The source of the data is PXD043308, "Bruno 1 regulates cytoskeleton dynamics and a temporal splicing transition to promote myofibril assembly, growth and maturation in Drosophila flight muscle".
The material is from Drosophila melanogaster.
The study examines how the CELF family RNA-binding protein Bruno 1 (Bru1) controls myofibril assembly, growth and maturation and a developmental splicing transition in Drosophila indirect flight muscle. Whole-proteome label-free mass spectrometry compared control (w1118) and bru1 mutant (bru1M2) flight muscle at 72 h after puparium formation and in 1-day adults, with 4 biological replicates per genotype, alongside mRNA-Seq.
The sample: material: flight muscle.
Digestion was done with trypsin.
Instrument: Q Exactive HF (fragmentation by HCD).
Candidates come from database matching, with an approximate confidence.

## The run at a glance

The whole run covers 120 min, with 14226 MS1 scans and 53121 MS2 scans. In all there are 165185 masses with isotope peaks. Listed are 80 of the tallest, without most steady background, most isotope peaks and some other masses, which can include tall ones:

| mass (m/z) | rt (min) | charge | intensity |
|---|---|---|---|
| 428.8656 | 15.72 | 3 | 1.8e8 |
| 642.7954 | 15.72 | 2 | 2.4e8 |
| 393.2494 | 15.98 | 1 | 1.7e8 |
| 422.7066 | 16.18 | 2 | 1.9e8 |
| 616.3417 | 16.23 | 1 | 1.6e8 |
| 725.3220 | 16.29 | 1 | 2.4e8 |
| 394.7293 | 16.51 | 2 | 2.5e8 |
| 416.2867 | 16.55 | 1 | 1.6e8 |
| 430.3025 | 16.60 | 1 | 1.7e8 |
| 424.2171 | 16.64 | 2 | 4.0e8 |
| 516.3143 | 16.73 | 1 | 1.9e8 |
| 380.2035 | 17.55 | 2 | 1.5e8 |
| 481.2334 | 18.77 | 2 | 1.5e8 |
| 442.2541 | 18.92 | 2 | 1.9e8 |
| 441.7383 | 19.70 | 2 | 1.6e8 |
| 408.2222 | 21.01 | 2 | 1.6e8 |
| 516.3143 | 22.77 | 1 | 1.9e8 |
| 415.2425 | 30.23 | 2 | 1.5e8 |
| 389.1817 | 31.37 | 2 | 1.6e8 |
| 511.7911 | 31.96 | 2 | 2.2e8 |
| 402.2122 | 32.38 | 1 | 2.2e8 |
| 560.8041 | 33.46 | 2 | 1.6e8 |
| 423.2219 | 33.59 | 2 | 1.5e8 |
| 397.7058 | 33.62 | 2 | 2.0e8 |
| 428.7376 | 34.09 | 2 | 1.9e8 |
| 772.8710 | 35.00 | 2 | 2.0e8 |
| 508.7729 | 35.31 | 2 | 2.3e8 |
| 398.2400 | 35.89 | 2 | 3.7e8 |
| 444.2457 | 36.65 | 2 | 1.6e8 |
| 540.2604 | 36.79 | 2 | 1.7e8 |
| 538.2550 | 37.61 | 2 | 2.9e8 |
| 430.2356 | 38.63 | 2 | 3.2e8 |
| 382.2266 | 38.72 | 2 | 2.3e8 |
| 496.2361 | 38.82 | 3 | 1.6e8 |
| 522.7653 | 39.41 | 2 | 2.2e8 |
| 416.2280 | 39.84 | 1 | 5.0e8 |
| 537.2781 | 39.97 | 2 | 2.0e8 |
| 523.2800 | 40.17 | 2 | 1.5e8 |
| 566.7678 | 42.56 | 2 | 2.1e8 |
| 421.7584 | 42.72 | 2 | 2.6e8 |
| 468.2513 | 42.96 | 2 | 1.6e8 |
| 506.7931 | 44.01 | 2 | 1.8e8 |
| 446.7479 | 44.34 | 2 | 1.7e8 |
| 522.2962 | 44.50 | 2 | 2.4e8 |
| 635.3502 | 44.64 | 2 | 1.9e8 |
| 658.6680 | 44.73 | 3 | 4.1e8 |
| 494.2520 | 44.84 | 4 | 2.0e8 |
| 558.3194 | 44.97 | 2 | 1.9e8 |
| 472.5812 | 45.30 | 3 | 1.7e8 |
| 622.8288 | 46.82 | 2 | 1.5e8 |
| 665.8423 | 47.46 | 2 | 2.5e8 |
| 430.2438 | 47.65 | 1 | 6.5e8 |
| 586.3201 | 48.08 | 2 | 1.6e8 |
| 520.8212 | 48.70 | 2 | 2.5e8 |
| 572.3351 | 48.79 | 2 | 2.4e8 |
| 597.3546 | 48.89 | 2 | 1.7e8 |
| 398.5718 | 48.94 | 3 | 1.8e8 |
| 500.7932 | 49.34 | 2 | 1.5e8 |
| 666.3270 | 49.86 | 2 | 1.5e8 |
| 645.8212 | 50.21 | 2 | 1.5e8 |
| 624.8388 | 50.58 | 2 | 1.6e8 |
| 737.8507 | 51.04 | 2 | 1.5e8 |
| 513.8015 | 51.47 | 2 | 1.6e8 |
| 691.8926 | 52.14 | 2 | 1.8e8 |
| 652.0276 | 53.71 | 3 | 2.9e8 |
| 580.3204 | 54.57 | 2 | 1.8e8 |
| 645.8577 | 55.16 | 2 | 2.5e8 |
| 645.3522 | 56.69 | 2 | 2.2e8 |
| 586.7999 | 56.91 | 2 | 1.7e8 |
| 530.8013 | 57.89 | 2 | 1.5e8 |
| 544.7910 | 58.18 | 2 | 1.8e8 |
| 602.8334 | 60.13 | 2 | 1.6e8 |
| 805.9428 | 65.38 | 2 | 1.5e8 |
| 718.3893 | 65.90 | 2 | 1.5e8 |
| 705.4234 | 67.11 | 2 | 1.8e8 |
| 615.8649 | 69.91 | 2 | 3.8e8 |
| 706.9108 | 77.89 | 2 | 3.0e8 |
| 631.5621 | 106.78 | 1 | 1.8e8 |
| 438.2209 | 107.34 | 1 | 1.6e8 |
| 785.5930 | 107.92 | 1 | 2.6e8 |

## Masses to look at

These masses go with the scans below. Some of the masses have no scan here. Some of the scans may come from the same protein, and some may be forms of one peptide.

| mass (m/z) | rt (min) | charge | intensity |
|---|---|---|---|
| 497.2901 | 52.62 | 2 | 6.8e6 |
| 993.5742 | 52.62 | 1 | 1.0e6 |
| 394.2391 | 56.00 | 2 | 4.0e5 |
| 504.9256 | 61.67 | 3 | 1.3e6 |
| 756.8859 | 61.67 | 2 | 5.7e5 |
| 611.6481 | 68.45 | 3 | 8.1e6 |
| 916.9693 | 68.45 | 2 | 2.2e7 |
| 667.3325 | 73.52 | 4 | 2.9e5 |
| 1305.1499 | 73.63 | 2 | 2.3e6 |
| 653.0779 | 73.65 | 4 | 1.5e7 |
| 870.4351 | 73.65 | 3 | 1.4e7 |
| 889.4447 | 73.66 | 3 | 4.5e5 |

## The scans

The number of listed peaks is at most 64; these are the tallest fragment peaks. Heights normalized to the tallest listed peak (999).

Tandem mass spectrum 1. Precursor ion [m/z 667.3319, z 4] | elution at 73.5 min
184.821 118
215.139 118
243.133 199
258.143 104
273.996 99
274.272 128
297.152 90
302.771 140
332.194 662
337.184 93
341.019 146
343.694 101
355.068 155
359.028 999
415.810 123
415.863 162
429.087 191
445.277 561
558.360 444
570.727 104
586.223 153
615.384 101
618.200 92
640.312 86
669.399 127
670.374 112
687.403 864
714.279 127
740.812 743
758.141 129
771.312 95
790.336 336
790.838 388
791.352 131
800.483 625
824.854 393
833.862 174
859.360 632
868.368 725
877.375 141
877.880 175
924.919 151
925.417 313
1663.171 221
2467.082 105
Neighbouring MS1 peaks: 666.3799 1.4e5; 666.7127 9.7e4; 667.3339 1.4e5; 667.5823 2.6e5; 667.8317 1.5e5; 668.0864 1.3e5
Candidate sequences:
1. AFDHDGAGSIEH(cam)ADVSSILEILGQK - 50%
2. AFDHDGAGSIE(cam)HADVSSILEILGQK - 15%
Same sequence; the site is what is uncertain.
Protein: RH03361p (TpnC4, Q8SZM6), if the peptide is right
Annotation (best match): 215.139 -> int(IE-CO); 243.133 -> int(IE); 258.143 -> y2-NH3+; 332.194 -> y3+; 445.277 -> y4+; 558.360 -> y5+; 586.223 -> b5+; 669.399 -> y6-H2O+; 670.374 -> y6-NH3+; 687.403 -> y6+; 714.279 -> b7+; 740.812 -> b14++; 771.312 -> b8+; 790.336 -> b15++; 790.838 -> b15++ isotope; 800.483 -> y7+; 824.854 -> b16-H2O++; 833.862 -> b16++; 868.368 -> b17-H2O++; 877.375 -> b17++; 877.880 -> b17++ isotope; 924.919 -> b18-H2O++; 925.417 -> b18-H2O++ isotope

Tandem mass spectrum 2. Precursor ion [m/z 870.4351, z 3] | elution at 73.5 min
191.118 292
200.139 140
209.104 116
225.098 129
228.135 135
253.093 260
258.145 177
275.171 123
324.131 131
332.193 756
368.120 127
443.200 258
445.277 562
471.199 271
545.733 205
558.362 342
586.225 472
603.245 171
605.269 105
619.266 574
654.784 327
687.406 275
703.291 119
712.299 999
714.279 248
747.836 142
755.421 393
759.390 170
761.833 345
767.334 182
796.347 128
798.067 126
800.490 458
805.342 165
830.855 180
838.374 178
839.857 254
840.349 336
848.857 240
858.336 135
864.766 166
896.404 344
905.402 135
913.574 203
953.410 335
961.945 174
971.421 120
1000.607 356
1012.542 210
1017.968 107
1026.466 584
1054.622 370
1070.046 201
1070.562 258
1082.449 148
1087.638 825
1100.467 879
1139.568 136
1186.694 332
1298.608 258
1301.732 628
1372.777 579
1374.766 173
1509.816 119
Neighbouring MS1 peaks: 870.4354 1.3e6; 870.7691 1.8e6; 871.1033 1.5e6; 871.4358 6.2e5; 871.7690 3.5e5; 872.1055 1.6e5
Candidate sequences:
1. AFDHDGAGSIEHADVSSILEILGQK - 99%
Protein: RH03361p (TpnC4, Q8SZM6)
Annotation: 191.118 -> a2+; 209.104 -> int(HA); 225.098 -> int(DH-CO); 253.093 -> int(DH); 258.145 -> y2-NH3+; 275.171 -> y2+; 324.131 -> int(HAD); 332.193 -> y3+; 368.120 -> int(DHD); 445.277 -> y4+; 471.199 -> b4+; 558.362 -> y5+; 586.225 -> b5+; 619.266 -> b12++; 654.784 -> b13++; 687.406 -> y6+; 703.291 -> b14-H2O++; 712.299 -> b14++; 714.279 -> b7+; 755.421 -> y14++; 759.390 -> y22+++; 761.833 -> b15++; 796.347 -> b16-H2O++; 800.490 -> y7+; 805.342 -> b16++; 839.857 -> b17-H2O++; 848.857 -> b17++; 858.336 -> b9+; 864.766 -> parent-NH3+++; 896.404 -> b18-H2O++; 905.402 -> b18++; 913.574 -> y8+; 953.410 -> b10-H2O+; 961.945 -> b19++; 971.421 -> b10+; 1000.607 -> y9+; 1012.542 -> y20++; 1026.466 -> b20++; 1070.046 -> y21++; 1082.449 -> b11-H2O+; 1087.638 -> y10+; 1100.467 -> b11+; 1139.568 -> b22++; 1186.694 -> y11+; 1301.732 -> y12+; 1372.777 -> y13+; 1509.816 -> y14+

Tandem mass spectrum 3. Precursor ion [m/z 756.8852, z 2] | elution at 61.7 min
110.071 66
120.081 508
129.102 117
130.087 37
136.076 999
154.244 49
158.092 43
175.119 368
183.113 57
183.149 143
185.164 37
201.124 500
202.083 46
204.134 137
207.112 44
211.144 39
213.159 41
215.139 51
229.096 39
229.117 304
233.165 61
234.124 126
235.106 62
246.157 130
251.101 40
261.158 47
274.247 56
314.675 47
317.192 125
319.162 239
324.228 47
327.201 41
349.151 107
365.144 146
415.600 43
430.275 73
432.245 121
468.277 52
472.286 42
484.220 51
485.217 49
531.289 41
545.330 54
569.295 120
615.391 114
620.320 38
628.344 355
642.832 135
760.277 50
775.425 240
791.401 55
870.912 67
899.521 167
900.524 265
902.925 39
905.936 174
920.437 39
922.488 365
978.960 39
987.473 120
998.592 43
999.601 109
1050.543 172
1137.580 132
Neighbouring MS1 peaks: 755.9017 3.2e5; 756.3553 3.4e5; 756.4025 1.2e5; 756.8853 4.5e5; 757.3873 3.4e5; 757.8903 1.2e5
Candidate sequences:
1. LDFSQFC(cam)K(cam)LAAR - 90%
Protein: RH03361p (TpnC4, Q8SZM6)
Annotation: 120.081 -> F immonium; 158.092 -> y1-NH3+; 175.119 -> y1+; 201.124 -> a2+; 207.112 -> int(FS-CO); 229.117 -> b2+; 235.106 -> int(FS); 246.157 -> y2+; 317.192 -> y3+; 430.275 -> y4+; 569.295 -> y9++; 615.391 -> y5+; 642.832 -> y10++; 775.425 -> y6+; 922.488 -> y7+; 1050.543 -> y8+; 1137.580 -> y9+

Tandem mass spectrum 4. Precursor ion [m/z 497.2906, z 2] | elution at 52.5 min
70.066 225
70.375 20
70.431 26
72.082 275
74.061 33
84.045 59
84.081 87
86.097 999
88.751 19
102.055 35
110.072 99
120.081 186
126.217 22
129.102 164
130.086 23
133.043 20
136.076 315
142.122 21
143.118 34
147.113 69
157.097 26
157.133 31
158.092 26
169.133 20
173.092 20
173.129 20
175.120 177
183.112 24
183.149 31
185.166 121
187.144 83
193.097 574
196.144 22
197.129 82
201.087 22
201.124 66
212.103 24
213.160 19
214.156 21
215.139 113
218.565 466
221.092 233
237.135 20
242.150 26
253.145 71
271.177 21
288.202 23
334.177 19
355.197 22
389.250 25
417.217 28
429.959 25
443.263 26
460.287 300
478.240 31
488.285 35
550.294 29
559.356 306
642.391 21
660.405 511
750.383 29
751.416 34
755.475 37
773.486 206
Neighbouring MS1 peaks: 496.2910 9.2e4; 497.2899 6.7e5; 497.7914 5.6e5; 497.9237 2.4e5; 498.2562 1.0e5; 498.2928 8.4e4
Candidate sequences:
1. GYLTVATLR - 99%
Protein: RH03361p (TpnC4, Q8SZM6)
Annotation: 72.082 -> V immonium; 74.061 -> T immonium; 86.097 -> L/I immonium; 136.076 -> Y immonium; 158.092 -> y1-NH3+; 173.092 -> int(AT); 173.129 -> int(TV-CO); 175.120 -> y1+; 183.112 -> int(TV-H2O); 187.144 -> int(LT-CO); 193.097 -> a2+; 197.129 -> int(LT-H2O); 201.124 -> int(TV); 215.139 -> int(LT); 221.092 -> b2+; 271.177 -> y2-NH3+; 288.202 -> y2+; 334.177 -> b3+; 389.250 -> y3+; 417.217 -> b4-H2O+; 443.263 -> y4-NH3+; 460.287 -> y4+; 488.285 -> parent-H2O++; 559.356 -> y5+; 642.391 -> y6-H2O+; 660.405 -> y6+; 755.475 -> y7-H2O+; 773.486 -> y7+

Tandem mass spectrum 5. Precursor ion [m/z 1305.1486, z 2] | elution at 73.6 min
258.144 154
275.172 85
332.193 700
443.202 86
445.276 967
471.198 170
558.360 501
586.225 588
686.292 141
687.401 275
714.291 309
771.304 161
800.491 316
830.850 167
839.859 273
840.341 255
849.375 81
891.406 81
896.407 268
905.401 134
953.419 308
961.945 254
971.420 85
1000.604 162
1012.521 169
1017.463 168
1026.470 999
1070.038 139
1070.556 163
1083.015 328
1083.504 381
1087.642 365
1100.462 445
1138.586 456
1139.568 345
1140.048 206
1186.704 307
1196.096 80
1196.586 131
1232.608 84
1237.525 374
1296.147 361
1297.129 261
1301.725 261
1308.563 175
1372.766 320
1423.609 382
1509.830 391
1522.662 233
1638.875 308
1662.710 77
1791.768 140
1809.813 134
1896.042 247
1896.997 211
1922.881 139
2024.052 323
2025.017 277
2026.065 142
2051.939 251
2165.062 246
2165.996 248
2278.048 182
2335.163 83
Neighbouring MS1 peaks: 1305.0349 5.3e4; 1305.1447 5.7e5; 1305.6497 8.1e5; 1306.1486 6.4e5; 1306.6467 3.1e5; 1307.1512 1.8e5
Same neutral mass as scan 2, at another charge and at about the same time. Shared peaks include scan 2's y9+, y10+, y11+, y12+, y13+, y14+, y20++ and y21++.
Candidate sequences:
1. AFDHDGAGSIEHADVSSILEILGQK - 99%
Protein: RH03361p (TpnC4, Q8SZM6)
Annotation: 258.144 -> y2-NH3+; 275.172 -> y2+; 332.193 -> y3+; 443.202 -> a4+; 445.276 -> y4+; 471.198 -> b4+; 558.360 -> y5+; 586.225 -> b5+; 686.292 -> a7+; 687.401 -> y6+; 714.291 -> b7+; 771.304 -> b8+; 800.491 -> y7+; 839.859 -> b17-H2O++; 840.341 -> b9-H2O+; 896.407 -> b18-H2O++; 905.401 -> b18++; 953.419 -> b10-H2O+; 961.945 -> b19++; 971.420 -> b10+; 1000.604 -> y9+; 1012.521 -> y20++; 1017.463 -> b20-H2O++; 1026.470 -> b20++; 1070.038 -> y21++; 1083.015 -> b21++; 1087.642 -> y10+; 1100.462 -> b11+; 1138.586 -> y22++; 1139.568 -> b22++; 1186.704 -> y11+; 1196.096 -> y23++; 1237.525 -> b12+; 1296.147 -> parent-H2O++; 1301.725 -> y12+; 1308.563 -> b13+; 1372.766 -> y13+; 1423.609 -> b14+; 1509.830 -> y14+; 1522.662 -> b15+; 1638.875 -> y15+; 1791.768 -> b18-H2O+; 1809.813 -> b18+; 1896.042 -> y18+; 1922.881 -> b19+; 2024.052 -> y20+; 2051.939 -> b20+; 2335.163 -> b23+

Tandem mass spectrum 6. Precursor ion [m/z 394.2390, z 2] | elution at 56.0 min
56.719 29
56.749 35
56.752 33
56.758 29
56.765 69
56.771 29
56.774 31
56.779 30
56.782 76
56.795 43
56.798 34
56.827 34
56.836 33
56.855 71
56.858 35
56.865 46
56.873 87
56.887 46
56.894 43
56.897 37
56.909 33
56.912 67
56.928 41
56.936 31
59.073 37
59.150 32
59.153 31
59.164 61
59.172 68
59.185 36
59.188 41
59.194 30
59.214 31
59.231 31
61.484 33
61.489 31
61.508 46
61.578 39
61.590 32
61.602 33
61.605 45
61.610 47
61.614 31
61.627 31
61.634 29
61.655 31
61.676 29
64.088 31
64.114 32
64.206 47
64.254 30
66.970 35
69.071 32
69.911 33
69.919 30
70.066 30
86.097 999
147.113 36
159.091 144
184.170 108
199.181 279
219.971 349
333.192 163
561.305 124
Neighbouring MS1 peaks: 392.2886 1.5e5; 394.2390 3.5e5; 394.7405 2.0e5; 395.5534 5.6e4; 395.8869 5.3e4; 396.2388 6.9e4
Candidate sequences: no peptide assigned

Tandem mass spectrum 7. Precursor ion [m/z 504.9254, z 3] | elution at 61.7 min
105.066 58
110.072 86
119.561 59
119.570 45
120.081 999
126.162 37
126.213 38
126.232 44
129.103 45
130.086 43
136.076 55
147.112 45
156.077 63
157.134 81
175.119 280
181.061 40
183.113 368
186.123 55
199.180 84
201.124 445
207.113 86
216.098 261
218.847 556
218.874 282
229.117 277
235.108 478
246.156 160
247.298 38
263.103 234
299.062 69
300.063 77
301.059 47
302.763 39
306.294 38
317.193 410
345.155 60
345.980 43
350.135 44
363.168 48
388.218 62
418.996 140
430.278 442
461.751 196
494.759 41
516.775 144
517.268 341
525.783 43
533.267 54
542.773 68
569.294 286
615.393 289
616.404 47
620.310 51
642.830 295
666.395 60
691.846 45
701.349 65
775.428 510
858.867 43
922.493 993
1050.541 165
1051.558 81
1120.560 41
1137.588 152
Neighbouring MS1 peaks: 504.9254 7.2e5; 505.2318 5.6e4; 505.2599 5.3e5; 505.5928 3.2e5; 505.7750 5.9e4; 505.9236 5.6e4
The same neutral mass as scan 3, in a different charge state and at about the same time. Shared peaks include that scan's y4+, y5+, y6+, y7+, y8+, y9+, y9++ and y10++.
Candidate sequences:
1. LDFSQFC(cam)K(cam)LAAR - 90%
Protein: RH03361p (TpnC4, Q8SZM6)
Annotation: 120.081 -> F immonium; 175.119 -> y1+; 201.124 -> a2+; 207.113 -> int(FS-CO); 216.098 -> int(SQ); 229.117 -> b2+; 235.108 -> int(FS); 246.156 -> y2+; 263.103 -> int(DF); 317.193 -> y3+; 345.155 -> int(FSQ-H2O); 350.135 -> int(DFS); 363.168 -> int(FSQ); 388.218 -> y6++; 430.278 -> y4+; 461.751 -> y7++; 517.268 -> y8-NH3++; 525.783 -> y8++; 569.294 -> y9++; 615.393 -> y5+; 642.830 -> y10++; 775.428 -> y6+; 922.493 -> y7+; 1050.541 -> y8+; 1120.560 -> y9-NH3+; 1137.588 -> y9+

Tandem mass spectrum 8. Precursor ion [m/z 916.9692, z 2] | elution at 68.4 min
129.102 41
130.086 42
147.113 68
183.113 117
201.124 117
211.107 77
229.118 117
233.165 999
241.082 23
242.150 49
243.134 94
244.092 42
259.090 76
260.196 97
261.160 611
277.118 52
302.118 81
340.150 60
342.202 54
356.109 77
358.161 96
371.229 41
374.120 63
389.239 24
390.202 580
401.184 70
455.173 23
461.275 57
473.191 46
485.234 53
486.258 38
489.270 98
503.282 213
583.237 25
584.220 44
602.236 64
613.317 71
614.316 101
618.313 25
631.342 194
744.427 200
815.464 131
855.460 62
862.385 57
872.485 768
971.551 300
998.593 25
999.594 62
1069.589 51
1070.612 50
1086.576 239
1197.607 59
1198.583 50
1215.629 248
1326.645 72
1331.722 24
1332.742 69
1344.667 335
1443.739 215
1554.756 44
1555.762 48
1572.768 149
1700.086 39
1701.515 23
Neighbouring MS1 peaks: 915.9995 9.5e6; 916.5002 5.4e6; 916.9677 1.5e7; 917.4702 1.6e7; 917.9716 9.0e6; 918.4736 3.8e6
Candidate sequences:
1. FIEVEEDVGALQNELK - 99%
Protein: RH03361p (TpnC4, Q8SZM6)
Annotation: 129.102 -> y1-H2O+; 130.086 -> y1-NH3+; 147.113 -> y1+; 201.124 -> int(EV-CO); 211.107 -> int(EV-H2O); 229.118 -> int(EV); 233.165 -> a2+; 241.082 -> int(EE-H2O); 242.150 -> int(LQ); 243.134 -> int(IE); 244.092 -> int(NE); 259.090 -> int(EE); 260.196 -> y2+; 261.160 -> b2+; 340.150 -> int(EVE-H2O); 342.202 -> int(IEV); 356.109 -> int(EED-H2O); 358.161 -> int(EVE); 371.229 -> y3-H2O+; 374.120 -> int(EED); 389.239 -> y3+; 390.202 -> b3+; 461.275 -> a4+; 473.191 -> int(VEED); 485.234 -> int(LQNE); 486.258 -> y4-NH3+; 489.270 -> b4+; 503.282 -> y4+; 614.316 -> y5-NH3+; 618.313 -> b5+; 631.342 -> y5+; 744.427 -> y6+; 815.464 -> y7+; 855.460 -> y8-NH3+; 862.385 -> b7+; 872.485 -> y8+; 971.551 -> y9+; 1086.576 -> y10+; 1197.607 -> y11-H2O+; 1198.583 -> y11-NH3+; 1215.629 -> y11+; 1326.645 -> y12-H2O+; 1344.667 -> y12+; 1443.739 -> y13+; 1554.756 -> y14-H2O+; 1555.762 -> y14-NH3+; 1572.768 -> y14+

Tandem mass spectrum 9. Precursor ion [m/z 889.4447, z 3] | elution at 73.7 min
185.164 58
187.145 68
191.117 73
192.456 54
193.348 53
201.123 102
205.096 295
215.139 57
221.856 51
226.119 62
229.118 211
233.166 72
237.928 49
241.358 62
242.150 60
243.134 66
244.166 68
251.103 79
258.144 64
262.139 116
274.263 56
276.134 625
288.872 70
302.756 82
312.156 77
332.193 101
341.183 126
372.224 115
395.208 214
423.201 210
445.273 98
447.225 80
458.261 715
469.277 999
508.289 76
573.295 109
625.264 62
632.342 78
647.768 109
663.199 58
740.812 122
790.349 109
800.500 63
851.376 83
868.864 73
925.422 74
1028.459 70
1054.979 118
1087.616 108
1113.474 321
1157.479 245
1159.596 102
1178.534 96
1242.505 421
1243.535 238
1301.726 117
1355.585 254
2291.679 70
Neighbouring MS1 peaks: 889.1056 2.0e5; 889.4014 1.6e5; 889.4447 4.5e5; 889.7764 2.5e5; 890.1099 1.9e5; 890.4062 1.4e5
Candidate sequences:
1. (cam)-AFDHDGAGSIEHADVSSILEILGQK - 15%
2. AFDH(cam)DGAGSIEHADVSSILEILGQK - 10%
Same sequence; the site is what is uncertain.
Protein: RH03361p (TpnC4, Q8SZM6), if the peptide is right
Annotation (best match): 258.144 -> y2-NH3+; 276.134 -> b2+; 332.193 -> y3+; 423.201 -> int(HADV); 445.273 -> y4+; 647.768 -> b12++; 740.812 -> b14++; 790.349 -> b15++; 800.500 -> y7+; 1028.459 -> b10+; 1054.979 -> b20++; 1087.616 -> y10+; 1157.479 -> b11+; 1301.726 -> y12+

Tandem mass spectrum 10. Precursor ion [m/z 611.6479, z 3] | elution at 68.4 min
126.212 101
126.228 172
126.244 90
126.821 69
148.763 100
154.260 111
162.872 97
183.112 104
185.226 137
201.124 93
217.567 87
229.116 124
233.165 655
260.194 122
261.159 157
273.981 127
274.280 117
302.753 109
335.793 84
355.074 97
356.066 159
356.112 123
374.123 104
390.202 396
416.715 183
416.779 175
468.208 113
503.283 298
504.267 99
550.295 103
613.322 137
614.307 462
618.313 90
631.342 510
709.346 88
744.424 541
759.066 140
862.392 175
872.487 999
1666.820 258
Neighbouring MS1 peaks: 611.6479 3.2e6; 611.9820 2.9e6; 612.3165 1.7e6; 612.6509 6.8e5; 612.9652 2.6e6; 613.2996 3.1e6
Same neutral mass as scan 8, in a different charge state and at about the same time. Shared peaks include scan 8's b3+, b5+, b7+, y2+, y4+, y5+, y6+ and y8+.
Candidate sequences:
1. FIEVEEDVGALQNELK - 99%
Protein: RH03361p (TpnC4, Q8SZM6)
Annotation: 201.124 -> int(EV-CO); 229.116 -> int(EV); 233.165 -> a2+; 260.194 -> y2+; 261.159 -> b2+; 390.202 -> b3+; 503.283 -> y4+; 613.322 -> y5-H2O+; 614.307 -> y5-NH3+; 618.313 -> b5+; 631.342 -> y5+; 744.424 -> y6+; 862.392 -> b7+; 872.487 -> y8+

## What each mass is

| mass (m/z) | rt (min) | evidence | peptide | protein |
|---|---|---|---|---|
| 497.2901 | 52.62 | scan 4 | GYLTVATLR | TpnC4 |
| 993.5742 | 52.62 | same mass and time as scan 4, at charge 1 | GYLTVATLR | TpnC4 |
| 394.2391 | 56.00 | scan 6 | unlabelled | - |
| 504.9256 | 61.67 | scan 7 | LDFSQFC(cam)K(cam)LAAR | TpnC4 |
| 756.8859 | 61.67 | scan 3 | LDFSQFC(cam)K(cam)LAAR | TpnC4 |
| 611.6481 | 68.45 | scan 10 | FIEVEEDVGALQNELK | TpnC4 |
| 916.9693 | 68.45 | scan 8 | FIEVEEDVGALQNELK | TpnC4 |
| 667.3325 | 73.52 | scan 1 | AFDHDGAGSIEH(cam)ADVSSILEILGQK (uncertain) | TpnC4, if the peptide is right |
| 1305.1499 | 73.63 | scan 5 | AFDHDGAGSIEHADVSSILEILGQK | TpnC4 |
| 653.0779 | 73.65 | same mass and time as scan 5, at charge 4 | AFDHDGAGSIEHADVSSILEILGQK | TpnC4 |
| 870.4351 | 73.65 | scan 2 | AFDHDGAGSIEHADVSSILEILGQK | TpnC4 |
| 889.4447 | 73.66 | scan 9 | (cam)-AFDHDGAGSIEHADVSSILEILGQK (only a guess) | TpnC4, if the peptide is right |

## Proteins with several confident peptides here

- Scans 2, 3, 4, 5, 7, 8 and 10: 4 peptides of RH03361p (TpnC4, Q8SZM6). These scans cover residues 20-44, 65-92 and 104-112 of its 153 residues. Scans 1 and 9 may belong here too.